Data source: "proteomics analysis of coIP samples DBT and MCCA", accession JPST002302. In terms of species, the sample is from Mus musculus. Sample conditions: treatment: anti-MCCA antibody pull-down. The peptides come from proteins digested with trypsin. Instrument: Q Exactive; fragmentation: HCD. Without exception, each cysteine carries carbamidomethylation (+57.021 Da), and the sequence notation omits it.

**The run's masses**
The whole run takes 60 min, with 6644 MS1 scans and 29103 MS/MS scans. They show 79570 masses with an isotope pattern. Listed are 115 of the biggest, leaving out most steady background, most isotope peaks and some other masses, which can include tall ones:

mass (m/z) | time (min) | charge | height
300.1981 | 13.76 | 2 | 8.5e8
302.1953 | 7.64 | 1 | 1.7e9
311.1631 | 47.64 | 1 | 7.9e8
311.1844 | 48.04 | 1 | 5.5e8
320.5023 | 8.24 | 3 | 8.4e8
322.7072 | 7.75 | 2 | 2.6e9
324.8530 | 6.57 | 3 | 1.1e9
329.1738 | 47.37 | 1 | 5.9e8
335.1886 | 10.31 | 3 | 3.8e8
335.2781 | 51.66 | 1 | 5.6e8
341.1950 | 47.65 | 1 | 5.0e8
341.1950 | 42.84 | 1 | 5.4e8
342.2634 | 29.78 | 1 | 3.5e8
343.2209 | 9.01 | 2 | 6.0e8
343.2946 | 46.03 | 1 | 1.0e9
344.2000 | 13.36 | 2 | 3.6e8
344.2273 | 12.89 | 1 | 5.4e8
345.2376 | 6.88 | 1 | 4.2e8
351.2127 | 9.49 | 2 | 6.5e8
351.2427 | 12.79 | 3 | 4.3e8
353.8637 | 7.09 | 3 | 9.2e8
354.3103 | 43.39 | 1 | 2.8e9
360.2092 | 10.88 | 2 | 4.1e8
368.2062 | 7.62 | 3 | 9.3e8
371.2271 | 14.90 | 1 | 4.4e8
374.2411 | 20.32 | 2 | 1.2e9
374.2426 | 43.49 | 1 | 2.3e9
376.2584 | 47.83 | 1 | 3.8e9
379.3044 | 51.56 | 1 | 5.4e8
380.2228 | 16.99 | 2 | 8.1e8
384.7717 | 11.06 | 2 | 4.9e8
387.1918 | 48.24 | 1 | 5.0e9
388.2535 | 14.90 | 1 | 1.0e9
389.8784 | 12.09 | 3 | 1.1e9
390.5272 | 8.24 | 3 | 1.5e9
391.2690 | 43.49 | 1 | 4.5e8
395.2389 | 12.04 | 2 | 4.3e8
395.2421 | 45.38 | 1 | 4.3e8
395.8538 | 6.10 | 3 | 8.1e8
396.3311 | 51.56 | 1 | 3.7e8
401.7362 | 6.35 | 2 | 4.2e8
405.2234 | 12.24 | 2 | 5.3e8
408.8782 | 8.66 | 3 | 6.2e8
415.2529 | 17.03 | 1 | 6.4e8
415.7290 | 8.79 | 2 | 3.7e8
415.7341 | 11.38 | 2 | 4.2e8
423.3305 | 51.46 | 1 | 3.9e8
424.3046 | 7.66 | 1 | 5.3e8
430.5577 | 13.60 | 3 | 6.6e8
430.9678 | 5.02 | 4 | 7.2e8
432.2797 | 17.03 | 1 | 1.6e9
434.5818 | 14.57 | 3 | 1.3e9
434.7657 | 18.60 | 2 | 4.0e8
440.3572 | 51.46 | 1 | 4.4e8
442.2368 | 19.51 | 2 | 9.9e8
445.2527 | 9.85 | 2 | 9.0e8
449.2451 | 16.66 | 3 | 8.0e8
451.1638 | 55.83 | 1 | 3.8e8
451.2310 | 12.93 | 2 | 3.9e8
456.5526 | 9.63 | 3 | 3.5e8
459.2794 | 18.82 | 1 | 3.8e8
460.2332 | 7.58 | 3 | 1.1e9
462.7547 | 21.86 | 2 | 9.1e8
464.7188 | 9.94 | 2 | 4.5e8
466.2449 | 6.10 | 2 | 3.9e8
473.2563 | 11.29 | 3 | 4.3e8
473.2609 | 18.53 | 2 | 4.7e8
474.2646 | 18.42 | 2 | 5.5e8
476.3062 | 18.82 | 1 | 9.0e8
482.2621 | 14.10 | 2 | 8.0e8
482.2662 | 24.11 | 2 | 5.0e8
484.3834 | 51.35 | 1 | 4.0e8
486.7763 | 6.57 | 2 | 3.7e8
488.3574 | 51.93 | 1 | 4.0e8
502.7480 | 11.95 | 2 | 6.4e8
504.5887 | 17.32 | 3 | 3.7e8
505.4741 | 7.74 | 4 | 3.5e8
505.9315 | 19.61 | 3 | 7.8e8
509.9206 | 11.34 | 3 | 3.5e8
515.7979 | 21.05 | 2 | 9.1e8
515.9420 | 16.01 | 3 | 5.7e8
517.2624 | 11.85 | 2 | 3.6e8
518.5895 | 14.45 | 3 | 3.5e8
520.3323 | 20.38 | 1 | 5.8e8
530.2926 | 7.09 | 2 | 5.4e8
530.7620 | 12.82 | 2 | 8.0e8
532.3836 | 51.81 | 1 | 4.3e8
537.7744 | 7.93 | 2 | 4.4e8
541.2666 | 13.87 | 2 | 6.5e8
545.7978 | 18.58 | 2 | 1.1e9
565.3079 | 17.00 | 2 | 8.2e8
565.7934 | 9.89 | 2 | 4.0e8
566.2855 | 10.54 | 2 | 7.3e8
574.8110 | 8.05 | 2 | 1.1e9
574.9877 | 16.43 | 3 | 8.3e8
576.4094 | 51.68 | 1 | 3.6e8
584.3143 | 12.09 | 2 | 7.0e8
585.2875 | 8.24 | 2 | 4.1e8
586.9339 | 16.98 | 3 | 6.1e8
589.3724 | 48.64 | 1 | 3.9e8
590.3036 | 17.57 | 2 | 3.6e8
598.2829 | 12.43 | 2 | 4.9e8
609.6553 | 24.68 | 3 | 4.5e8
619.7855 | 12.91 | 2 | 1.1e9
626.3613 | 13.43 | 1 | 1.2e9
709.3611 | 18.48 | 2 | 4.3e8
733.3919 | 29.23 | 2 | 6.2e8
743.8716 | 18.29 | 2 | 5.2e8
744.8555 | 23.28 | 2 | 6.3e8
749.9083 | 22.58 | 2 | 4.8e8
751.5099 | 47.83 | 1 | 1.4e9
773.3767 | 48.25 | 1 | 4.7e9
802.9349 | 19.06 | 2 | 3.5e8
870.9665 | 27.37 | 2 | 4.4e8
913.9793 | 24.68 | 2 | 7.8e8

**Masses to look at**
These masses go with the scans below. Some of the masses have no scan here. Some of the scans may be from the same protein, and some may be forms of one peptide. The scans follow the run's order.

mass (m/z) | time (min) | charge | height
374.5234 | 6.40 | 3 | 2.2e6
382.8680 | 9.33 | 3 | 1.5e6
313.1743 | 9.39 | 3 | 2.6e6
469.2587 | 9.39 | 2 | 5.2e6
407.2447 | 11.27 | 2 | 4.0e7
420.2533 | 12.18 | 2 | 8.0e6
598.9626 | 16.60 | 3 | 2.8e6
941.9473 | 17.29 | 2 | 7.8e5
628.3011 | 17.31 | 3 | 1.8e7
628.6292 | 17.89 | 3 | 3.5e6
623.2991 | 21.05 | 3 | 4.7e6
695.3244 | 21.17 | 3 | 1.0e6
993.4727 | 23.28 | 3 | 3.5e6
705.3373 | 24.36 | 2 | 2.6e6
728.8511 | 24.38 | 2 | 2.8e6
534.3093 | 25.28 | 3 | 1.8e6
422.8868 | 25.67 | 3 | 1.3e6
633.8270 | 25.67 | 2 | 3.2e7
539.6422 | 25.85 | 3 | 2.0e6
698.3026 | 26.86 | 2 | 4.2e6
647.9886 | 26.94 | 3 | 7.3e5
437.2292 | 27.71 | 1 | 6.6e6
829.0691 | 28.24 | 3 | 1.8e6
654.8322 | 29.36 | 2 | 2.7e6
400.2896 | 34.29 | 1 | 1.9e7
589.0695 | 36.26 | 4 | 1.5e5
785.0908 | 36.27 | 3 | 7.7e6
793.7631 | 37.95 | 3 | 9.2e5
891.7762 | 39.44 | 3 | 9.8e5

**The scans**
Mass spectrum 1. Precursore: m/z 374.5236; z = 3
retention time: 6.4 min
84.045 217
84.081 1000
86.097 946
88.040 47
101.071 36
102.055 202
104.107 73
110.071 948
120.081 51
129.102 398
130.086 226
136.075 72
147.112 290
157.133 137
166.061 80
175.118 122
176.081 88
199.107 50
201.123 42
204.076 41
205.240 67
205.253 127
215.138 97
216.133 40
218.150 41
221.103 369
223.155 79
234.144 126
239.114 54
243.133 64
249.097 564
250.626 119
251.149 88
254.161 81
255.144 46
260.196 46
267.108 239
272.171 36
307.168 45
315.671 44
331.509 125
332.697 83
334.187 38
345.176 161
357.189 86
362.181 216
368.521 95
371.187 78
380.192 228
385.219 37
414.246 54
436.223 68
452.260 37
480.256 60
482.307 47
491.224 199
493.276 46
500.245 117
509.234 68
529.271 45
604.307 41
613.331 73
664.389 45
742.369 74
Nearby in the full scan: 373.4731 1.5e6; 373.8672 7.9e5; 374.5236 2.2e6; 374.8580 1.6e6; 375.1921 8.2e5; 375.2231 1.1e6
Peptide candidates:
#1 EHIQ(+0.98)LHESK (firm, 99%)
Source protein: Glycogen debranching enzyme (Agl, F8VPN4)
Peak identities: Imm-E-H2O = 84.045, Imm-K-NH3 = 84.081, Imm-L/I = 86.097, a1+ = 102.055, Imm-H = 110.071, y1-H2O+ = 129.102, y1-NH3+ = 130.086, y1+ = 147.112, int. IQ(+0.98)-CO = 215.138, y2-H2O+ = 216.133, int. HI-CO = 223.155, y2+ = 234.144, a2+ = 239.114, int. IQ(+0.98) = 243.133, b2-H2O+ = 249.097, y4++ = 250.626, int. HI = 251.149, b2+ = 267.108, y5++ = 307.168, y8+++ = 331.509, y3-H2O+ = 345.176, b3-H2O+ = 362.181, prec-H2O+++ = 368.521, b6-H2O++ = 371.187, b3+ = 380.192, b4-H2O+ = 491.224, int. HIQ(+0.98)L = 493.276, y4+ = 500.245, b4+ = 509.234, b5-H2O+ = 604.307, y5+ = 613.331, y6+ = 742.369

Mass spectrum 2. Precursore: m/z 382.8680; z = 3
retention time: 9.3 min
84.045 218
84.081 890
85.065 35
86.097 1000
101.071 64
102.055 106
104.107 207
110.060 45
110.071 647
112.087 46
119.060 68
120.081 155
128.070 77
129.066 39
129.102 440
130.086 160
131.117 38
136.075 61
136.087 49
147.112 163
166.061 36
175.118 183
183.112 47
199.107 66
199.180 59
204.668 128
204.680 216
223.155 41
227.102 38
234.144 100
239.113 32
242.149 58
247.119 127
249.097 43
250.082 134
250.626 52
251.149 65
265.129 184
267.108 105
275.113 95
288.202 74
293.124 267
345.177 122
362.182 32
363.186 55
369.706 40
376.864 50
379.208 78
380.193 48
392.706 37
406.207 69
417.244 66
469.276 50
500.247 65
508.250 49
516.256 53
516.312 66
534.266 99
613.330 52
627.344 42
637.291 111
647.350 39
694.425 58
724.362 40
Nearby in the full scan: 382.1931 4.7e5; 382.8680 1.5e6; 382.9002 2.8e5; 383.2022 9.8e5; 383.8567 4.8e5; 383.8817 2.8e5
Against scan 1, the neutral mass is about 25.03 Da heavier. Recurring here: that scan's y1+, y2+, y4+, y4++ and y5+. Moved by the same mass: that scan's b4+ to 534.266.
Peptide candidates:
#1 (+26.02)-EHIQLHESK (tentative, 55%)
Source protein: Glycogen debranching enzyme (Agl, F8VPN4), if the peptide is right
Peak identities: Imm-E-H2O = 84.045, Imm-K-NH3 = 84.081, Imm-L/I = 86.097, Imm-Q = 101.071, Imm-E = 102.055, Imm-H = 110.071, a1+ = 128.070, y1-H2O+ = 129.102, y1-NH3+ = 130.086, y1+ = 147.112, int. HI-CO = 223.155, y2+ = 234.144, int. HE-CO = 239.113, int. IQ = 242.149, int. HE-H2O = 249.097, y4++ = 250.626, int. HI = 251.149, a2+ = 265.129, int. HE = 267.108, b2-H2O+ = 275.113, b2+ = 293.124, y3-H2O+ = 345.177, int. LHE-H2O = 362.182, y3+ = 363.186, prec-H2O+++ = 376.864, int. HIQ = 379.208, int. LHE = 380.193, b6++ = 392.706, b3+ = 406.207, y4+ = 500.247, int. QLHE = 508.250, b4-H2O+ = 516.256, b4+ = 534.266, y5+ = 613.330, b5+ = 647.350, y6-NH3+ = 724.362

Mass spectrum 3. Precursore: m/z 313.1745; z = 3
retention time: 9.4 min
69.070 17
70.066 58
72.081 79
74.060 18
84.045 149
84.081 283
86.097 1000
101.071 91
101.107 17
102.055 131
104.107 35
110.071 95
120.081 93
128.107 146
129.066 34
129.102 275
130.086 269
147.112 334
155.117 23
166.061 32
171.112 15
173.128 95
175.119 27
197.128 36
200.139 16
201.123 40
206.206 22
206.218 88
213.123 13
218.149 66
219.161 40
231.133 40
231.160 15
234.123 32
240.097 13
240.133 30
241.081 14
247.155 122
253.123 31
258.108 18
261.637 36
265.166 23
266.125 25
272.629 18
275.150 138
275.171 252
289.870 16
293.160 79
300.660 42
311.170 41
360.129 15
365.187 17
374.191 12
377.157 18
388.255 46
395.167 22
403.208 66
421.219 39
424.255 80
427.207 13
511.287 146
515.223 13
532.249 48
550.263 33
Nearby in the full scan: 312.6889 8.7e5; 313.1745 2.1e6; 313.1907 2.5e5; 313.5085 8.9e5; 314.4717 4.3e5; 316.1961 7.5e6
Peptide candidates:
#1 (+42.01)-LHQELGAK (good, 90%)
Source protein: Glycogen debranching enzyme (Agl, F8VPN4)
Peak identities: y1++ = 74.060, Imm-E-H2O = 84.045, Imm-K-NH3 = 84.081, Imm-L/I = 86.097, Imm-Q = 101.071, Imm-K = 101.107, Imm-E = 102.055, Imm-H = 110.071, a1+ = 128.107, int. GA = 129.066, y1-H2O+ = 129.102, y1-NH3+ = 130.086, y1+ = 147.112, int. LG = 171.112, y2-H2O+ = 200.139, y2-NH3+ = 201.123, y2+ = 218.149, int. QE-H2O = 240.097, int. QE = 258.108, a2+ = 265.166, int. HQ = 266.125, b2-H2O+ = 275.150, y3+ = 275.171, b2+ = 293.160, int. HQE-H2O = 377.157, y4+ = 388.255, int. HQE = 395.167, b3-H2O+ = 403.208, b3+ = 421.219, b4-H2O+ = 532.249, b4+ = 550.263

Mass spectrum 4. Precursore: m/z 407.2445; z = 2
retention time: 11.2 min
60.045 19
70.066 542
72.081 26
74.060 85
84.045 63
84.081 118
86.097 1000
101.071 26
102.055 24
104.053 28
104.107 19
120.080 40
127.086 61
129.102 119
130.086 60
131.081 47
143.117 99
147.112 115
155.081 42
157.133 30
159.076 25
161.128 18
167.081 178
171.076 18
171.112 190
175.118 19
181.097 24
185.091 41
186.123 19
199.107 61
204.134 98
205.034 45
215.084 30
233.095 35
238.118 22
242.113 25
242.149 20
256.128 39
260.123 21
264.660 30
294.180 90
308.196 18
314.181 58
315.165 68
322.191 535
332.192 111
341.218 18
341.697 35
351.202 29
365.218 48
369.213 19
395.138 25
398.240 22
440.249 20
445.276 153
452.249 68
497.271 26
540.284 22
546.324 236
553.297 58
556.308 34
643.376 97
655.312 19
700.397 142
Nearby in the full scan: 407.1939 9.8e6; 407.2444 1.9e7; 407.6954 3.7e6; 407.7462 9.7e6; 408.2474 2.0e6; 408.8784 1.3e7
Peptide candidates:
#1 LGPTLQGK (firm, 99%)
Source protein: Glycogen debranching enzyme (Agl, F8VPN4)
Peak identities: Imm-P = 70.066, Imm-T = 74.060, Imm-Q-NH3 = 84.045, Imm-K-NH3 = 84.081, Imm-L/I = 86.097, Imm-Q = 101.071, int. GP-CO = 127.086, y1-H2O+ = 129.102, y1-NH3+ = 130.086, a2+ = 143.117, y1+ = 147.112, int. GP = 155.081, b2+ = 171.112, int. PT-H2O = 181.097, y2-H2O+ = 186.123, int. PT = 199.107, y2+ = 204.134, int. GPT-H2O = 238.118, int. LQ = 242.149, int. GPT = 256.128, y5-H2O++ = 264.660, y3-H2O+ = 314.181, y3-NH3+ = 315.165, y6++ = 322.191, y3+ = 332.192, a4+ = 341.218, y7-H2O++ = 341.697, b4-H2O+ = 351.202, b4+ = 369.213, prec-H2O++ = 398.240, int. PTLQ = 440.249, y4+ = 445.276, int. PTLQG = 497.271, y5+ = 546.324, y6+ = 643.376, y7+ = 700.397

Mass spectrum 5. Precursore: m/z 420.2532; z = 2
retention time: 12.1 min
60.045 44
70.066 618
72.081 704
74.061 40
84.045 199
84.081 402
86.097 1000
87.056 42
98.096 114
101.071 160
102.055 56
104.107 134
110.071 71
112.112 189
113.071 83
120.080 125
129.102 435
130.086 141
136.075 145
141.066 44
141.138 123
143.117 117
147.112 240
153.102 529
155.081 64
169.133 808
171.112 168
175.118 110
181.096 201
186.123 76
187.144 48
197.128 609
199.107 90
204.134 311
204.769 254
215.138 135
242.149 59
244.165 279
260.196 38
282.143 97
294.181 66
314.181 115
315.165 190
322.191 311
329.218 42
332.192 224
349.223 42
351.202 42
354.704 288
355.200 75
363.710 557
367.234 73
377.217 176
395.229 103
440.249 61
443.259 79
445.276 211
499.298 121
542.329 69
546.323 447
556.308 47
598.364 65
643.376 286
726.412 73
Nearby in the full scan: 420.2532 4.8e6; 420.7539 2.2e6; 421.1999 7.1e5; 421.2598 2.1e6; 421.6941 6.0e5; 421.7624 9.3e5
Peptide candidates: no reliable match

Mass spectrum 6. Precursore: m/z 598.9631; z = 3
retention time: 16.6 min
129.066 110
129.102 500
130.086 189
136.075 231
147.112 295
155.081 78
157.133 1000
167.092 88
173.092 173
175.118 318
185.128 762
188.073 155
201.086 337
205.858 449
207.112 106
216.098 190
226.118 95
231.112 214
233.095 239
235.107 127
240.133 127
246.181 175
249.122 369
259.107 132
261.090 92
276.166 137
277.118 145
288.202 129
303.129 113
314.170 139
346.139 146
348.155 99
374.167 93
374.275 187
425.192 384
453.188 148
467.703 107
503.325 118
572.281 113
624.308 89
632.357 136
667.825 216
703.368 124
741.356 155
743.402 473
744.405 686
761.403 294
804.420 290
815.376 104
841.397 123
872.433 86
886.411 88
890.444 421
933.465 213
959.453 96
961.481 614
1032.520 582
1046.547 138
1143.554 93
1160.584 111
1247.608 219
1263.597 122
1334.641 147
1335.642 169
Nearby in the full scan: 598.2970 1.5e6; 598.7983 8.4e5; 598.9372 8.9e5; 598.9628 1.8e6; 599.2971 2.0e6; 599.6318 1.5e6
Peptide candidates:
#1 LAEFSSQAAEEEEKVK (firm, 99%)
Source protein: Myosin-14 (Myh14, Q6URW6)
Peak identities: y1-H2O+ = 129.102, y1-NH3+ = 130.086, y1+ = 147.112, a2+ = 157.133, int. AE-CO = 173.092, b2+ = 185.128, int. AE = 201.086, int. FS-CO = 207.112, int. SQ = 216.098, int. FS = 235.107, y2+ = 246.181, int. EF-CO = 249.122, int. EF-H2O = 259.107, int. EF = 277.118, int. SSQ = 303.129, b3+ = 314.170, int. AEF = 348.155, int. SSQA = 374.167, y3+ = 374.275, y10-NH3++ = 572.281, y11++ = 624.308, y5+ = 632.357, y12++ = 667.825, y13++ = 741.356, y6+ = 761.403, y15++ = 841.397, y7-H2O+ = 872.433, y7+ = 890.444, y8+ = 961.481, y9+ = 1032.520, y10-NH3+ = 1143.554, y10+ = 1160.584, y11+ = 1247.608, y12+ = 1334.641, y12+ M+1 = 1335.642

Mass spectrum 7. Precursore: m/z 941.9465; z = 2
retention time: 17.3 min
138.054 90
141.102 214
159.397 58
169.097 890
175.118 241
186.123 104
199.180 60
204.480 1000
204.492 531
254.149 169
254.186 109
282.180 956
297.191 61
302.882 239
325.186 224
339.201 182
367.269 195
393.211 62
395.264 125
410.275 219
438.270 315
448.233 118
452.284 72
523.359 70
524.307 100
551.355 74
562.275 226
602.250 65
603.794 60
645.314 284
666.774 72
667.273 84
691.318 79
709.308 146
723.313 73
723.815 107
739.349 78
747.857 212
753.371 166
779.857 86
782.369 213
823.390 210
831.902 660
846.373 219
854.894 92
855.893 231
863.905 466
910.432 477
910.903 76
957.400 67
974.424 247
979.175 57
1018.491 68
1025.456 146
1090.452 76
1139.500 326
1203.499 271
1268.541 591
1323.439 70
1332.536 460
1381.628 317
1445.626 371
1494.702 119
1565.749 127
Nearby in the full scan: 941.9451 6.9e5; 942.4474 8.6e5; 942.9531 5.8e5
Peptide candidates:
#1 GVPALIENDQHM(+15.99)NCIR (firm, 99%)
Source protein: Glycogen debranching enzyme (Agl, F8VPN4)
Peak identities: y1+ = 175.118, b3+ = 254.149, int. PAL = 282.180, a4+ = 297.191, b4+ = 325.186, int. PALI = 395.264, a5+ = 410.275, b5+ = 438.270, y3+ = 448.233, a6+ = 523.359, int. PALIE = 524.307, b6+ = 551.355, y4+ = 562.275, y9++ = 602.250, y5-CH4SO+ = 645.314, y10++ = 666.774, y10++ M+1 = 667.273, y11-CH4SO++ = 691.318, y5+ = 709.308, y11++ = 723.313, y11++ M+1 = 723.815, y12-CH4SO++ = 747.857, y12++ = 779.857, y6-CH4SO+ = 782.369, y14-CH4SO++ = 831.902, y6+ = 846.373, b15++ = 854.894, y14++ = 863.905, y7-CH4SO+ = 910.432, y7-NH3+ = 957.400, y7+ = 974.424, y8-CH4SO+ = 1025.456, y9-CH4SO+ = 1139.500, y9+ = 1203.499, y10-CH4SO+ = 1268.541, y10+ = 1332.536, y11-CH4SO+ = 1381.628, y11+ = 1445.626, y12-CH4SO+ = 1494.702, y13-CH4SO+ = 1565.749

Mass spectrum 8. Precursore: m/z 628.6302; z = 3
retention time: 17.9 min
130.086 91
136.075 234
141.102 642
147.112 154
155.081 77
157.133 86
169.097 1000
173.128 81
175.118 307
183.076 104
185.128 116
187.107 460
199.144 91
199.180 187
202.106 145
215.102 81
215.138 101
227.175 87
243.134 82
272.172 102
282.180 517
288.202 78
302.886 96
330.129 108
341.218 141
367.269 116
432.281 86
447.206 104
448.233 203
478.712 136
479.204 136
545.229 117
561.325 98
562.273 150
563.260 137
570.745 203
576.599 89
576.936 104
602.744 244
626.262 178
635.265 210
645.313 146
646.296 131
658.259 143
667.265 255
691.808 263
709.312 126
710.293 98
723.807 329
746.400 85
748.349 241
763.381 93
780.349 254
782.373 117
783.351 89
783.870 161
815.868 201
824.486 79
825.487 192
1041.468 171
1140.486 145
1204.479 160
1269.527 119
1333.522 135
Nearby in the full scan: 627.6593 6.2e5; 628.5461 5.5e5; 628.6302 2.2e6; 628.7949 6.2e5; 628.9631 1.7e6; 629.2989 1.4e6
Compared with scan 7, this peptide measures about 0.99 Da heavier. Shared peaks include that scan's y1+, y3+, y4+ and y5+. Shifted by that mass, divided by the ion's charge: that scan's y9+ to 1204.479, y9++ to 602.744, y10+ to 1333.522, y10++ to 667.265, y11++ to 723.807.
Peptide candidates:
#1 GVPALIEN(+0.98)DQHM(+15.99)NCIR (good, 85%)
#2 GVPALIENDQHM(+15.99)N(+0.98)CIR (speculative, 10%)
Source protein: Glycogen debranching enzyme (Agl, F8VPN4)
Peak identities under the best match: y1+ = 175.118, int. PAL = 282.180, y2+ = 288.202, y3+ = 448.233, y7-NH3++ = 479.204, y8++ = 545.229, y4+ = 562.273, y9-CH4SO++ = 570.745, y14+++ = 576.599, y14+++ M+1 = 576.936, y9++ = 602.744, y10-CH4SO++ = 635.265, y5-CH4SO+ = 645.313, y10-H2O++ = 658.259, y10++ = 667.265, y11-CH4SO++ = 691.808, y5+ = 709.312, y11++ = 723.807, y12-CH4SO++ = 748.349, y12++ = 780.349, y6-CH4SO+ = 782.373, y13-CH4SO++ = 783.870, y13++ = 815.868, y9-CH4SO+ = 1140.486, y9+ = 1204.479, y10-CH4SO+ = 1269.527, y10+ = 1333.522

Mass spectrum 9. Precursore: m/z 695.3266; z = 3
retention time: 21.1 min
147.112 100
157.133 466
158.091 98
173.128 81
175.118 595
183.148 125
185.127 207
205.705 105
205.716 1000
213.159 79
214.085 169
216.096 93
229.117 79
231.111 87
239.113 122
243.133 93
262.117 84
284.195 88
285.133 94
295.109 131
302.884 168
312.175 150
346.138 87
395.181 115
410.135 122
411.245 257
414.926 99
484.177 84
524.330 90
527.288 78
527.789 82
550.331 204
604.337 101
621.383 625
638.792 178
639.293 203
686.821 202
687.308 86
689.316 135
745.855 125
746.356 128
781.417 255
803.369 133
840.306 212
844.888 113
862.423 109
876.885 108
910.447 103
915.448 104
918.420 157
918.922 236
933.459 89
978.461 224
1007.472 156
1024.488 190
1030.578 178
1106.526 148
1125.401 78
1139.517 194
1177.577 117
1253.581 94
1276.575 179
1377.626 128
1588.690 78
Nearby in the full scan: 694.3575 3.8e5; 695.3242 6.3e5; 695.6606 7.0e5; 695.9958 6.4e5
Peptide candidates:
#1 ALFM(+15.99)DITHDNECPIVHR (firm, 99%)
Source protein: Glycogen debranching enzyme (Agl, F8VPN4)
Peak identities: a2+ = 157.133, y1-NH3+ = 158.091, y1+ = 175.118, b2+ = 185.127, int. IV = 213.159, int. DI = 229.117, int. TH = 239.113, int. FM(+15.99) = 295.109, y2+ = 312.175, int. FM(+15.99)D = 410.135, y3+ = 411.245, y4+ = 524.330, y5+ = 621.383, y10++ = 638.792, y10++ M+1 = 639.293, y11++ = 689.316, y12++ = 745.855, y12++ M+1 = 746.356, y6+ = 781.417, y13++ = 803.369, y14-CH4SO++ = 844.888, y14++ = 876.885, y7+ = 910.447, y8-NH3+ = 1007.472, y8+ = 1024.488, y9+ = 1139.517, y10+ = 1276.575, y11+ = 1377.626, y13-NH3+ = 1588.690

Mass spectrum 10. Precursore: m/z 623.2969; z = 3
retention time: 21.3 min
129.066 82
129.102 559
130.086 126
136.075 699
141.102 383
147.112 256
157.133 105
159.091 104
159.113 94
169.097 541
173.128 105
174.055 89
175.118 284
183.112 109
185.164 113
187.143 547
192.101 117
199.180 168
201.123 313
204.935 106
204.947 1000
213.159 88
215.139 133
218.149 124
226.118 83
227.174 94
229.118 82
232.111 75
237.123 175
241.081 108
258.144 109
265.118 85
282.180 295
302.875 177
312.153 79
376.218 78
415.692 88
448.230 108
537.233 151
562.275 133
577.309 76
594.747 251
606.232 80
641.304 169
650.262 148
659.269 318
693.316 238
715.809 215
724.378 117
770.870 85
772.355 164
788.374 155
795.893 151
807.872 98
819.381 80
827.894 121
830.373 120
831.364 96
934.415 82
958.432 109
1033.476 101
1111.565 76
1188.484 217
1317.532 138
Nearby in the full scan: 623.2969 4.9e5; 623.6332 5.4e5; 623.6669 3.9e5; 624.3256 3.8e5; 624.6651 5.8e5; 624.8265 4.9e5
Against scan 8, this peptide measures about 16.00 Da lighter. Shared peaks include scan 8's y1+, y3+ and y4+. Shifted by that mass, divided by the ion's charge: that scan's y5+ to 693.316, y8++ to 537.233, y9+ to 1188.484, y9++ to 594.747, y10+ to 1317.532.
Peptide candidates:
#1 GVPALIEN(+0.98)DQHMNCIR (firm, 98%)
Source protein: Glycogen debranching enzyme (Agl, F8VPN4)
Peak identities: a2+ = 129.102, y1+ = 175.118, int. PAL = 282.180, y6++ = 415.692, y3+ = 448.230, y8++ = 537.233, y4+ = 562.275, y9++ = 594.747, y10-H2O++ = 650.262, y10++ = 659.269, y5+ = 693.316, y11++ = 715.809, y12++ = 772.355, y13++ = 807.872, y6+ = 830.373, y7+ = 958.432, y9+ = 1188.484, y10+ = 1317.532

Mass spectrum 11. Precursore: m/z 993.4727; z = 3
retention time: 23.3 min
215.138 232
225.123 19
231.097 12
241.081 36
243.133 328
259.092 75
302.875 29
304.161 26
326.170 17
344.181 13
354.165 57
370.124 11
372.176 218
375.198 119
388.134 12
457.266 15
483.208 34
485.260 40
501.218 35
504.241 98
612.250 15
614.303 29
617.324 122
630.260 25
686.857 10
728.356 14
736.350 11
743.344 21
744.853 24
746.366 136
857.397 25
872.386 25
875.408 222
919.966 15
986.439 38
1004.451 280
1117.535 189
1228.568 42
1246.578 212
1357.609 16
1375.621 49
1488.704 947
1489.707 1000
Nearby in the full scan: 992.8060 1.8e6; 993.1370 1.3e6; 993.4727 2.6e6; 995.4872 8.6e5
Peptide candidates:
#1 ELIEKM(+15.99)NLSAIQDREICCYSISCK picked at isotope +2 (tentative, 55%)
Source protein: ADP-ribosylation factor-like protein 8A (Arl8a, Q8VEH3), if the peptide is right
Peak identities: a2+ = 215.138, b2-H2O+ = 225.123, b2+ = 243.133, a4+ = 457.266, b4+ = 485.260, b7-NH3+ = 857.397, y16-H2O++ = 986.439, y20++ = 1246.578, prec++ = 1488.704

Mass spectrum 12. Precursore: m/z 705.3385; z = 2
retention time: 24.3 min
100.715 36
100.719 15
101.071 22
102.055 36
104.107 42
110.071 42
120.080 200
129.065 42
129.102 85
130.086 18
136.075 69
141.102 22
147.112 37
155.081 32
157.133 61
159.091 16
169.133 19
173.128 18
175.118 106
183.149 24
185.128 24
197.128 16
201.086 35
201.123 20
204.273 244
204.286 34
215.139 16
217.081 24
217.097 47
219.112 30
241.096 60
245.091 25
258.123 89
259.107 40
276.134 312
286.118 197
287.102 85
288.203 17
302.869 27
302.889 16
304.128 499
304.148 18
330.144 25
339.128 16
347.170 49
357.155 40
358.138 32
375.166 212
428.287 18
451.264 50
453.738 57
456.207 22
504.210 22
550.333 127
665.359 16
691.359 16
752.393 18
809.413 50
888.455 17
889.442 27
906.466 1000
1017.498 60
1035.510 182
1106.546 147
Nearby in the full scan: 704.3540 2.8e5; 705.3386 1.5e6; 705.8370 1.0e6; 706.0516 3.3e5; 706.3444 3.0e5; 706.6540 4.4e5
Peptide candidates:
#1 (+42.01)-NFAEPGSDVYLR (fair, 70%)
Source protein: Glycogen debranching enzyme (Agl, F8VPN4), if the peptide is right
Peak identities: Imm-E = 102.055, Imm-F = 120.080, a1+ = 129.065, Imm-Y = 136.075, int. PG = 155.081, y1+ = 175.118, int. AE = 201.086, int. FA = 219.112, a2+ = 276.134, b2-H2O+ = 286.118, b2-NH3+ = 287.102, y2+ = 288.203, b2+ = 304.128, a3+ = 347.170, b3-H2O+ = 357.155, b3-NH3+ = 358.138, b3+ = 375.166, y3+ = 451.264, y8++ = 453.738, int. PGSDV = 456.207, b4+ = 504.210, y4+ = 550.333, y5+ = 665.359, y6+ = 752.393, y7+ = 809.413, y8-H2O+ = 888.455, y8-NH3+ = 889.442, y8+ = 906.466, y9-H2O+ = 1017.498, y9+ = 1035.510, y10+ = 1106.546

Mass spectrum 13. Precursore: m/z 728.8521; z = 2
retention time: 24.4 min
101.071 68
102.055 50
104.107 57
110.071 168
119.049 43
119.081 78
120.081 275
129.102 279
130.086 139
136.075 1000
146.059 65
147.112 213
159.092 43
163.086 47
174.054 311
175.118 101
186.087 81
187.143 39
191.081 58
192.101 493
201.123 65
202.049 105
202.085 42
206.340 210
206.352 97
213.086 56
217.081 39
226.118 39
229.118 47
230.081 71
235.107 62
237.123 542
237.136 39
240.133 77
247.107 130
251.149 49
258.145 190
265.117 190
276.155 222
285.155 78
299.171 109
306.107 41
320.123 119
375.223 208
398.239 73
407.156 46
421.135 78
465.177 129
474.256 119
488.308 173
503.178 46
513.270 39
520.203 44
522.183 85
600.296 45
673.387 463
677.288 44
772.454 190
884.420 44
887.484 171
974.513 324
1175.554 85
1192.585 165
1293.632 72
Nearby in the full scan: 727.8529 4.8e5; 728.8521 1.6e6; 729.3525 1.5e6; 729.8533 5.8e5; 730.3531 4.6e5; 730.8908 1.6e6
Peptide candidates:
#1 YTW(+31.99)SDVGQLVEK (good, 90%)
Source protein: Glycogen debranching enzyme (Agl, F8VPN4)
Peak identities: Imm-Q = 101.071, Imm-E = 102.055, y1-H2O+ = 129.102, y1-NH3+ = 130.086, Imm-Y = 136.075, y1+ = 147.112, Imm-W = 159.092, int. GQ = 186.087, int. VE-CO = 201.123, int. VE = 229.118, a2+ = 237.123, b2-H2O+ = 247.107, y2-H2O+ = 258.145, b2+ = 265.117, y2+ = 276.155, int. VGQ = 285.155, int. GQL = 299.171, int. W(+31.99)S = 306.107, int. TW(+31.99) = 320.123, y3+ = 375.223, int. VGQL = 398.239, int. TW(+31.99)S = 407.156, int. W(+31.99)SD = 421.135, b3-H2O+ = 465.177, y4+ = 488.308, int. W(+31.99)SDV = 520.203, int. TW(+31.99)SD = 522.183, y6+ = 673.387, y7+ = 772.454, y8+ = 887.484, y9+ = 974.513, y10-NH3+ = 1175.554, y10+ = 1192.585, y11+ = 1293.632

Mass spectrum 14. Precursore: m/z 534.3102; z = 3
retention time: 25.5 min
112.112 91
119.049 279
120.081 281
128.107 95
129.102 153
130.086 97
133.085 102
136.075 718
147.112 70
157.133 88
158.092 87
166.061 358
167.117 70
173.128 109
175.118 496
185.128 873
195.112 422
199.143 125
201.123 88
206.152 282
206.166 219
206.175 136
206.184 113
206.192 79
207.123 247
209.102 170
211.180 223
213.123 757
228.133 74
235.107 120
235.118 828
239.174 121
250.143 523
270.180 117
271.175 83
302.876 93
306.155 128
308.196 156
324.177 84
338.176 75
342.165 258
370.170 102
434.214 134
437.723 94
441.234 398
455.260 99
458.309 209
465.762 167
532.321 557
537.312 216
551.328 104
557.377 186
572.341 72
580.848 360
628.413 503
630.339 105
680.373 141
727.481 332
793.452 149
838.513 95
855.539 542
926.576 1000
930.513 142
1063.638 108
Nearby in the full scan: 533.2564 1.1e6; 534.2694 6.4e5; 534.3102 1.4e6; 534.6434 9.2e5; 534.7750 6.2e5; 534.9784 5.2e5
Peptide candidates:
#1 (+26.02)-VSLDPHAQVAVGILR (good, 90%)
Source protein: Glycogen debranching enzyme (Agl, F8VPN4)
Peak identities: y1-NH3+ = 158.092, int. SL-CO = 173.128, y1+ = 175.118, a2+ = 185.128, b2-H2O+ = 195.112, int. SL = 201.123, int. PH-CO = 207.123, int. HA = 209.102, b2+ = 213.123, int. QV = 228.133, int. PH = 235.118, int. VAV = 270.180, y2-NH3+ = 271.175, int. PHA = 306.155, b3-H2O+ = 308.196, b6++ = 338.176, int. PHAQ = 434.214, b8++ = 437.723, b4+ = 441.234, y4+ = 458.309, y10++ = 532.321, y5+ = 557.377, y11++ = 580.848, y6+ = 628.413, y7+ = 727.481, y8-NH3+ = 838.513, y8+ = 855.539, y9+ = 926.576, y10+ = 1063.638

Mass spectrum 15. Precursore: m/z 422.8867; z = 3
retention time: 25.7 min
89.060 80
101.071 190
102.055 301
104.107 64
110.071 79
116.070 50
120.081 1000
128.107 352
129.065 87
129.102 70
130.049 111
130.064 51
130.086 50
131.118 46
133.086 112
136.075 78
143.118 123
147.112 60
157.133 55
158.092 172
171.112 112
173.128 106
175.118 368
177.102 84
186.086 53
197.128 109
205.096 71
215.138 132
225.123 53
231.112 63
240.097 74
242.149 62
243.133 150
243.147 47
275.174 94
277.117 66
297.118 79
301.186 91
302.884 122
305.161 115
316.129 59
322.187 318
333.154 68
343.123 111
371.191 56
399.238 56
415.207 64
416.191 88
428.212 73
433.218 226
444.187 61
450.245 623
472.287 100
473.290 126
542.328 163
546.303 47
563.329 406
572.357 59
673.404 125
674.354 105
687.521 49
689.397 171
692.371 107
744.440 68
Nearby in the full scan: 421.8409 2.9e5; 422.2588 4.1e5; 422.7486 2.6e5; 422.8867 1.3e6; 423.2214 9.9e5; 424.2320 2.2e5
Peptide candidates:
#1 LEQGFELQFR (firm, 99%)
Source protein: Glycogen debranching enzyme (Agl, F8VPN4)
Peak identities: Imm-Q = 101.071, Imm-E = 102.055, Imm-F = 120.081, y1-NH3+ = 158.092, y1+ = 175.118, int. GF-CO = 177.102, int. QG = 186.086, int. GF = 205.096, a2+ = 215.138, b2-H2O+ = 225.123, int. LQ = 242.149, b2+ = 243.133, int. FE = 277.117, y2-NH3+ = 305.161, y2+ = 322.187, int. QGF = 333.154, b3+ = 371.191, b4+ = 428.212, y3-NH3+ = 433.218, y3+ = 450.245, y4-NH3+ = 546.303, y4+ = 563.329, y5-H2O+ = 674.354, y5+ = 692.371

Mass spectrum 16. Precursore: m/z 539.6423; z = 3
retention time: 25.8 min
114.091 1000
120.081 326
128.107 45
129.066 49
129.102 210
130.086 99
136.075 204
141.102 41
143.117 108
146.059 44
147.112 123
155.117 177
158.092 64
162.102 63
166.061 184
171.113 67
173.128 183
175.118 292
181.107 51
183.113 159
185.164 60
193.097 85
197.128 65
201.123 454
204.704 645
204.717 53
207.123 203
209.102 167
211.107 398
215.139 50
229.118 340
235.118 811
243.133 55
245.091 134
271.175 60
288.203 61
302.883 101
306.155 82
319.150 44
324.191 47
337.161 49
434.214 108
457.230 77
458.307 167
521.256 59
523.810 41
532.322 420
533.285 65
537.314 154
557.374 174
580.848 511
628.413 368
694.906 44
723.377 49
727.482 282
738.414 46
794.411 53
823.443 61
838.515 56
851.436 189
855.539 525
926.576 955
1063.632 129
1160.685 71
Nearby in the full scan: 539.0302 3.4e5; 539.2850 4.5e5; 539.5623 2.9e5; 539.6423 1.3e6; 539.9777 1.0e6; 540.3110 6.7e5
Compared with scan 14, this peptide measures about 16.00 Da heavier. Shared peaks include scan 14's y5+, y6+, y7+, y8+, y9+, y10+, y10++ and y11++. Shifted by that mass: scan 14's b2+ to 229.118, b4+ to 457.230.
Peptide candidates:
#1 (+42.01)-VSLDPHAQVAVGILR (good, 90%)
Source protein: Glycogen debranching enzyme (Agl, F8VPN4)
Peak identities: a1+ = 114.091, int. VA-CO = 143.117, y1-NH3+ = 158.092, int. VA = 171.113, y1+ = 175.118, int. HA-CO = 181.107, a2+ = 201.123, int. PH-CO = 207.123, int. HA = 209.102, b2-H2O+ = 211.107, b2+ = 229.118, int. PH = 235.118, y2-NH3+ = 271.175, y2+ = 288.203, int. PHA = 306.155, b3-H2O+ = 324.191, int. HAQ = 337.161, int. PHAQ = 434.214, b4+ = 457.230, y4+ = 458.307, y10-NH3++ = 523.810, y10++ = 532.322, int. PHAQV = 533.285, y5+ = 557.374, y11++ = 580.848, y6+ = 628.413, y13++ = 694.906, y7+ = 727.482, y14++ = 738.414, y8-NH3+ = 838.515, y8+ = 855.539, y9+ = 926.576, y10+ = 1063.632, y11+ = 1160.685

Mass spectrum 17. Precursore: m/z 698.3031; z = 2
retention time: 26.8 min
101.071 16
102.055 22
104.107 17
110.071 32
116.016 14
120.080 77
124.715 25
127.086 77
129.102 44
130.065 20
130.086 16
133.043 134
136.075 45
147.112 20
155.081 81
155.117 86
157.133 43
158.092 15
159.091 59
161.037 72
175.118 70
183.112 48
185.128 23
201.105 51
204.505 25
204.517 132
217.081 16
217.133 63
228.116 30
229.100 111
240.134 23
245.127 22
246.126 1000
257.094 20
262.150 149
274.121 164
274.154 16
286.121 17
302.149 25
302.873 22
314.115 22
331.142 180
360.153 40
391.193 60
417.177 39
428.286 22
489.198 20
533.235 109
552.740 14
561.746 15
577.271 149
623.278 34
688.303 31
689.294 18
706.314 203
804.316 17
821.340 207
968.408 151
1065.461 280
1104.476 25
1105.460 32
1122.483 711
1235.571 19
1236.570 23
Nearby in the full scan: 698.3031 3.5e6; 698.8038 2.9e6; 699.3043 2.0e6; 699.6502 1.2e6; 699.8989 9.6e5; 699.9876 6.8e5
Peptide candidates:
#1 CLGPFDEWESR (firm, 99%)
Source protein: Glycogen debranching enzyme (Agl, F8VPN4)
Peak identities: Imm-E = 102.055, Imm-F = 120.080, int. GP-CO = 127.086, a1+ = 133.043, int. GP = 155.081, y1-NH3+ = 158.092, Imm-W = 159.091, y1+ = 175.118, int. ES = 217.081, y2-NH3+ = 245.127, a2+ = 246.126, y2+ = 262.150, b2+ = 274.121, int. GPF = 302.149, b3+ = 331.142, int. PFD = 360.153, y3+ = 391.193, int. GPFD = 417.177, int. PFDE = 489.198, y8++ = 533.235, y9-H2O++ = 552.740, y9++ = 561.746, y4+ = 577.271, y5-H2O+ = 688.303, prec-H2O++ = 689.294, y5+ = 706.314, y6-NH3+ = 804.316, y6+ = 821.340, y7+ = 968.408, y8+ = 1065.461, y9-H2O+ = 1104.476, y9-NH3+ = 1105.460, y9+ = 1122.483, y10+ = 1235.571, y10+ M+1 = 1236.570

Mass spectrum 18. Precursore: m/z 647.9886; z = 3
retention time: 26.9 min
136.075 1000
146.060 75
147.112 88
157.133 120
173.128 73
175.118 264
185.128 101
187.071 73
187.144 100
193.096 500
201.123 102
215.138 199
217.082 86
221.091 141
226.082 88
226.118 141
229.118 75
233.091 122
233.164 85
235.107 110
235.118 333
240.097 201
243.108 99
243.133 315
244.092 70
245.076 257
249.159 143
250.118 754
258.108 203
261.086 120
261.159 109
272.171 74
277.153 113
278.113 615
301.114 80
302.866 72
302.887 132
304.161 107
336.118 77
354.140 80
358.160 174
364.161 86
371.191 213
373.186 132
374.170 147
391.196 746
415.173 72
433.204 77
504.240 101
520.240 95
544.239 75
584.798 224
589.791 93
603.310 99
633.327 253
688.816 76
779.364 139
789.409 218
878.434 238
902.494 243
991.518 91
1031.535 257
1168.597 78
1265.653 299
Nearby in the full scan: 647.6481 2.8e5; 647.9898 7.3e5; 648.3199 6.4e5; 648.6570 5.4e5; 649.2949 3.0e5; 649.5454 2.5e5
Peptide candidates:
#1 GYDELVPHQ(+0.98)ISVVAEER (firm, 99%)
Source protein: Glycogen debranching enzyme (Agl, F8VPN4)
Peak identities: Imm-Y = 136.075, y1+ = 175.118, a2+ = 193.096, b2+ = 221.091, y2+ = 304.161, b3+ = 336.118, int. DEL = 358.160, int. PHQ(+0.98) = 364.161, y3+ = 433.204, y4+ = 504.240, y10++ = 584.798, y5+ = 603.310, y11++ = 633.327, y7+ = 789.409, y8+ = 902.494, y9+ = 1031.535, y10+ = 1168.597, y11+ = 1265.653

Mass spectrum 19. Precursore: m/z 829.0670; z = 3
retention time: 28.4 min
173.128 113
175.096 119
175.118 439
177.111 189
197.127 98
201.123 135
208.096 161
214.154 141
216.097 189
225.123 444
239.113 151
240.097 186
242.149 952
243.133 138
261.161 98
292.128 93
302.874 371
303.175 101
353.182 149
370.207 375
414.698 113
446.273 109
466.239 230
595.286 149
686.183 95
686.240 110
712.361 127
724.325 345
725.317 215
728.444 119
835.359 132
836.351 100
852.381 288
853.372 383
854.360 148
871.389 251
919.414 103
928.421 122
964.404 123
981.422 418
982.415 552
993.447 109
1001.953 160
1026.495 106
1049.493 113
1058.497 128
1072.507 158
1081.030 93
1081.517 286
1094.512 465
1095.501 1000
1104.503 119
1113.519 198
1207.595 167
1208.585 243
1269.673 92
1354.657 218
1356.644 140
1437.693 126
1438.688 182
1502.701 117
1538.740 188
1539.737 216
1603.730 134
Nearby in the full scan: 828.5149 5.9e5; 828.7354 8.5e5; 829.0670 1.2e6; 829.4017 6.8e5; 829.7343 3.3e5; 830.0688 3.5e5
Peptide candidates:
#1 LQQLFNH(+15.99)TM(+15.99)FVLEQEEYQR (tentative, 50%)
Source protein: Myosin-14 (Myh14, Q6URW6), if the peptide is right
Peak identities: y1+ = 175.118, a2+ = 214.154, b2-NH3+ = 225.123, b2+ = 242.149, int. LE = 243.133, int. LF = 261.161, int. YQ = 292.128, y2+ = 303.175, b3-NH3+ = 353.182, b3+ = 370.207, y3+ = 466.239, y4+ = 595.286, y5+ = 724.325, y6-NH3+ = 835.359, y6+ = 852.381, y13++ = 871.389, y14-H2O++ = 919.414, y14++ = 928.421, y7-NH3+ = 964.404, y7+ = 981.422, y15-NH3++ = 993.447, y15++ = 1001.953, y16-CH4SO++ = 1026.495, y16-H2O++ = 1049.493, y16++ = 1058.497, y8+ = 1094.512, y17-H2O++ = 1113.519

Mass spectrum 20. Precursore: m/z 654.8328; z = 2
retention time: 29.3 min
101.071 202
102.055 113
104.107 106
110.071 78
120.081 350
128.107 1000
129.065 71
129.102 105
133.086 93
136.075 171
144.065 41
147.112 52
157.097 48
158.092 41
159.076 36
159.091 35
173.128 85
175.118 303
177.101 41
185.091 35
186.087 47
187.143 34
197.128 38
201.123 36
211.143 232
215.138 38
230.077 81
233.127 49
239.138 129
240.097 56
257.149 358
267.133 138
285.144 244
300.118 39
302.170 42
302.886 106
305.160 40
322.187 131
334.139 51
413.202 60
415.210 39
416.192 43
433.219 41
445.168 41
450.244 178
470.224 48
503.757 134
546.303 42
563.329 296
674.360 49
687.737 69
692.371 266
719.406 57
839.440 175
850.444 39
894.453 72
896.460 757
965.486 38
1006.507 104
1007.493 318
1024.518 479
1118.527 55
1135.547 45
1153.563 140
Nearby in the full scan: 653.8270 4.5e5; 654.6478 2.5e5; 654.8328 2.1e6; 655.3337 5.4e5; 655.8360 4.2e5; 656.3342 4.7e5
Against scan 15, this peptide measures about 42.01 Da heavier. The peaks in common include scan 15's y1+, y2+, y3+, y4+ and y5+. Shifted by that mass: that scan's b2+ to 285.144, b3+ to 413.202, b4+ to 470.224.
Peptide candidates:
#1 (+42.01)-LEQGFELQFR (good, 85%)
Source protein: Glycogen debranching enzyme (Agl, F8VPN4)
Peak identities: Imm-Q = 101.071, Imm-E = 102.055, Imm-F = 120.081, a1+ = 128.107, y1-NH3+ = 158.092, y1+ = 175.118, int. QG = 186.087, a2+ = 257.149, b2-H2O+ = 267.133, b2+ = 285.144, y2-NH3+ = 305.160, y2+ = 322.187, int. GFE = 334.139, b3+ = 413.202, y3-NH3+ = 433.219, y3+ = 450.244, b4+ = 470.224, y8-H2O++ = 503.757, y4-NH3+ = 546.303, y4+ = 563.329, y5-H2O+ = 674.360, y5+ = 692.371, y6+ = 839.440, y7+ = 896.460, y8-H2O+ = 1006.507, y8-NH3+ = 1007.493, y8+ = 1024.518, y9-H2O+ = 1135.547, y9+ = 1153.563

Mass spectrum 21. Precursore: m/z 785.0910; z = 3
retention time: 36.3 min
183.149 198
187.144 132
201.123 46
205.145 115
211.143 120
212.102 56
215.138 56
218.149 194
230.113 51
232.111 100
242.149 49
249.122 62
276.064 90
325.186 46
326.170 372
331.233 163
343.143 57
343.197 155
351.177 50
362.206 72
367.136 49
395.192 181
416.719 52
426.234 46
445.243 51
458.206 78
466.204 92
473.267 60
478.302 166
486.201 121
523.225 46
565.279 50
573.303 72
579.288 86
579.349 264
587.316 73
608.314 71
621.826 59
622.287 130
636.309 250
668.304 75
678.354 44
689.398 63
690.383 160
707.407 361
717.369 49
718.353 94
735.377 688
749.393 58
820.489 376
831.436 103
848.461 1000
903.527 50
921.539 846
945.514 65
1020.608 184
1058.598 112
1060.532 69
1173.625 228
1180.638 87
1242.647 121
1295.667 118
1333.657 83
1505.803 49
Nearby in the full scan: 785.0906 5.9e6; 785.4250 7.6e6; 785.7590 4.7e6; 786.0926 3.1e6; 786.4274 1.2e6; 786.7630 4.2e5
Peptide candidates:
#1 IGVDNHVLPLDCVTLQTFLAK (firm, 99%)
Source protein: Glycogen debranching enzyme (Agl, F8VPN4)
Peak identities: int. LP-CO = 183.149, int. TL-CO = 187.144, y2-NH3+ = 201.123, int. LP = 211.143, int. QT-H2O = 212.102, int. TL = 215.138, y2+ = 218.149, int. QT = 230.113, int. LQ = 242.149, int. TF = 249.122, int. DC = 276.064, int. TLQ-H2O = 325.186, int. PLD = 326.170, y3+ = 331.233, int. TLQ = 343.197, int. NHV = 351.177, int. TFL = 362.206, int. DNH = 367.136, int. VDNH = 466.204, y4+ = 478.302, int. PLDC = 486.201, y5+ = 579.349, b11++ = 587.316, a6+ = 608.314, b6+ = 636.309, y6-H2O+ = 689.398, y6-NH3+ = 690.383, y6+ = 707.407, b7-H2O+ = 717.369, b7-NH3+ = 718.353, b7+ = 735.377, y7+ = 820.489, b8-NH3+ = 831.436, b8+ = 848.461, y8-H2O+ = 903.527, y8+ = 921.539, b9+ = 945.514, y9+ = 1020.608, b10+ = 1058.598, b11+ = 1173.625, y10+ = 1180.638, y11+ = 1295.667, b12+ = 1333.657, y13+ = 1505.803

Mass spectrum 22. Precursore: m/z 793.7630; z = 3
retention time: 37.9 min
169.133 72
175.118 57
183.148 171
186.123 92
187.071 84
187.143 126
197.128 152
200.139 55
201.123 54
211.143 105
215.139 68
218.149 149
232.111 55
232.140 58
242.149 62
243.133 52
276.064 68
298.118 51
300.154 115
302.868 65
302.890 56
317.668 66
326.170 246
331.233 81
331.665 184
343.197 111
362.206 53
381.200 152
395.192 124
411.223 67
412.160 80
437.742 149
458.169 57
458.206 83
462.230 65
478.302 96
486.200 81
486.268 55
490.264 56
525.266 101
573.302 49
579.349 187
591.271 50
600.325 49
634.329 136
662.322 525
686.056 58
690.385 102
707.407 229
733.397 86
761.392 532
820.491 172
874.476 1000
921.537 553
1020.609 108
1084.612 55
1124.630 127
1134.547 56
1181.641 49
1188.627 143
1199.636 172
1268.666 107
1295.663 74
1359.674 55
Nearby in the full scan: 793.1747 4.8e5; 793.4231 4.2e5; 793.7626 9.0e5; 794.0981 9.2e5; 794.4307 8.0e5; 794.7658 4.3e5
Compared with scan 21, this peptide measures about 26.02 Da heavier. Recurring here: that scan's y3+, y4+, y5+, y6+, y7+, y8+, y9+ and y11+. Shifted by that mass: that scan's b6+ to 662.322, b7+ to 761.392, b8+ to 874.476, b10+ to 1084.612, b11+ to 1199.636.
Peptide candidates:
#1 (+26.02)-IGVDNHVLPLDCVTLQTFLAK (good, 85%)
Source protein: Glycogen debranching enzyme (Agl, F8VPN4)
Peak identities: a2+ = 169.133, int. LP-CO = 183.148, int. TL-CO = 187.143, b2+ = 197.128, y2-H2O+ = 200.139, y2-NH3+ = 201.123, int. LP = 211.143, int. TL = 215.139, y2+ = 218.149, int. LQ = 242.149, int. DC = 276.064, int. PLD = 326.170, y3+ = 331.233, b6++ = 331.665, int. TLQ = 343.197, int. TFL = 362.206, b7++ = 381.200, b4+ = 411.223, b8++ = 437.742, y4+ = 478.302, int. PLDC = 486.200, b9++ = 486.268, int. LQTF = 490.264, b5+ = 525.266, y5+ = 579.349, b11++ = 600.325, a6+ = 634.329, b6+ = 662.322, y6-NH3+ = 690.385, y6+ = 707.407, a7+ = 733.397, b7+ = 761.392, y7+ = 820.491, b8+ = 874.476, y8+ = 921.537, y9+ = 1020.609, b10+ = 1084.612, b11+ = 1199.636, y11+ = 1295.663, b12+ = 1359.674

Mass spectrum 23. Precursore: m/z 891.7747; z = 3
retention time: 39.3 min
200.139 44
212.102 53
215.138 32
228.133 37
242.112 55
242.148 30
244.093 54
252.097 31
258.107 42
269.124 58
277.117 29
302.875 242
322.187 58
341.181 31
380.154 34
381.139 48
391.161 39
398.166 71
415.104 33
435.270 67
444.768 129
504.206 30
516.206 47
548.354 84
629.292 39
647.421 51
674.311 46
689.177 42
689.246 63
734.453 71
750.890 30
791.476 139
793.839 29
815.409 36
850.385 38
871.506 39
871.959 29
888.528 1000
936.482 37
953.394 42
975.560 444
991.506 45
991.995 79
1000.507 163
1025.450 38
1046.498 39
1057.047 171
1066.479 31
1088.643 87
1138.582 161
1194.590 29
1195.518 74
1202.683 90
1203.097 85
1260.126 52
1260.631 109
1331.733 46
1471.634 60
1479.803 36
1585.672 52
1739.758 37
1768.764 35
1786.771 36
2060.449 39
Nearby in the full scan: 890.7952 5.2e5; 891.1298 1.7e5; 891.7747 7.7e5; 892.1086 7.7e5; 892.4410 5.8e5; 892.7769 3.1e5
Peptide candidates:
#1 GPNEYIQEIEFENLSPGSVIIFR with a sodium ion in place of a proton (+21.982 Da); the site is not settled (good, 90%)
Source protein: Glycogen debranching enzyme (Agl, F8VPN4)
Peak identities: int. NL-CO = 200.139, int. PN = 212.102, int. NL = 228.133, int. SPG = 242.112, int. IQ = 242.148, int. NE = 244.093, b3-NH3+ = 252.097, int. QE = 258.107, b3+ = 269.124, int. FE = 277.117, y2+ = 322.187, int. PGSV = 341.181, b4-H2O+ = 380.154, b4-NH3+ = 381.139, int. FEN = 391.161, b4+ = 398.166, y3+ = 435.270, y8++ = 444.768, int. PNEY = 504.206, y4+ = 548.354, y5+ = 647.421, b6+ = 674.311, y6+ = 734.453, y7+ = 791.476, y14++ = 815.409, y8-NH3+ = 871.506, y15++ = 871.959, y8+ = 888.528, y16++ = 936.482, y9+ = 975.560, y17-H2O++ = 991.506, y17-NH3++ = 991.995, y17++ = 1000.507, y18++ = 1057.047, y10+ = 1088.643, y19++ = 1138.582, y20-NH3++ = 1194.590, b10+ = 1195.518, y11+ = 1202.683, y20++ = 1203.097, y21++ = 1260.126, y21++ M+1 = 1260.631, y12+ = 1331.733, b12+ = 1471.634, b13+ = 1585.672, b15-NH3+ = 1768.764

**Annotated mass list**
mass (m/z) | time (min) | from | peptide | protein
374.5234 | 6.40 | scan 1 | EHIQ(+0.98)LHESK | Agl
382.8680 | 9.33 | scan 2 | (+26.02)-EHIQLHESK (uncertain) | Agl, if the peptide is right
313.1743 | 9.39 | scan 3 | (+42.01)-LHQELGAK | Agl
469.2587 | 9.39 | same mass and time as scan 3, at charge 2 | (+42.01)-LHQELGAK | Agl
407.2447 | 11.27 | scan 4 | LGPTLQGK | Agl
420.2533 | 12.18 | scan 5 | no label | -
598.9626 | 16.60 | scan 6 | LAEFSSQAAEEEEKVK | Myh14
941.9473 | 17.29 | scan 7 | GVPALIENDQHM(+15.99)NCIR | Agl
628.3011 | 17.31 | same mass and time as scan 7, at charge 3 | GVPALIENDQHM(+15.99)NCIR | Agl
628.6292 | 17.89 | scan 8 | GVPALIEN(+0.98)DQHM(+15.99)NCIR (site uncertain) | Agl
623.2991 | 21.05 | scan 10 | GVPALIEN(+0.98)DQHMNCIR | Agl
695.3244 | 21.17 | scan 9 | ALFM(+15.99)DITHDNECPIVHR | Agl
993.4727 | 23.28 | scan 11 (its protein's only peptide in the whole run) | ELIEKM(+15.99)NLSAIQDREICCYSISCK picked at isotope +2 (uncertain) | Arl8a, if the peptide is right (rests on one peptide)
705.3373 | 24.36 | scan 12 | (+42.01)-NFAEPGSDVYLR (uncertain) | Agl, if the peptide is right
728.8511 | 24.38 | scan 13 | YTW(+31.99)SDVGQLVEK | Agl
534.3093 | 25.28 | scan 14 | (+26.02)-VSLDPHAQVAVGILR | Agl
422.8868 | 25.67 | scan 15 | LEQGFELQFR | Agl
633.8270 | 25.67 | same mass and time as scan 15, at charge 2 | LEQGFELQFR | Agl
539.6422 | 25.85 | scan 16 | (+42.01)-VSLDPHAQVAVGILR | Agl
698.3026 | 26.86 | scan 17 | CLGPFDEWESR | Agl
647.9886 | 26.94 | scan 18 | GYDELVPHQ(+0.98)ISVVAEER | Agl
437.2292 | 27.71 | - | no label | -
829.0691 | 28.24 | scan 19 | LQQLFNH(+15.99)TM(+15.99)FVLEQEEYQR (only a guess) | Myh14, if the peptide is right
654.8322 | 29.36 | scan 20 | (+42.01)-LEQGFELQFR | Agl
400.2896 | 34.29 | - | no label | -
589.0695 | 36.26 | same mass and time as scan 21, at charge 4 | IGVDNHVLPLDCVTLQTFLAK | Agl
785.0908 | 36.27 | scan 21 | IGVDNHVLPLDCVTLQTFLAK | Agl
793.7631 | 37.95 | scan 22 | (+26.02)-IGVDNHVLPLDCVTLQTFLAK | Agl
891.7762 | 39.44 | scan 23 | GPNEYIQEIEFENLSPGSVIIFR plus a sodium ion in place of a proton (+21.982 Da), site not determined | Agl

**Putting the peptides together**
- Scans 1, 3, 4, 7, 8, 9, 10, 13, 14, 15, 16, 17, 18, 20, 21, 22 and 23: 12 peptides of Glycogen debranching enzyme (Agl, F8VPN4). These scans cover residues 25-42, 115-146, 192-203, 270-285, 619-635, 659-675, 708-715, 808-816 and 827-864 of its 1532 residues. Scans 2 and 12 may belong here too.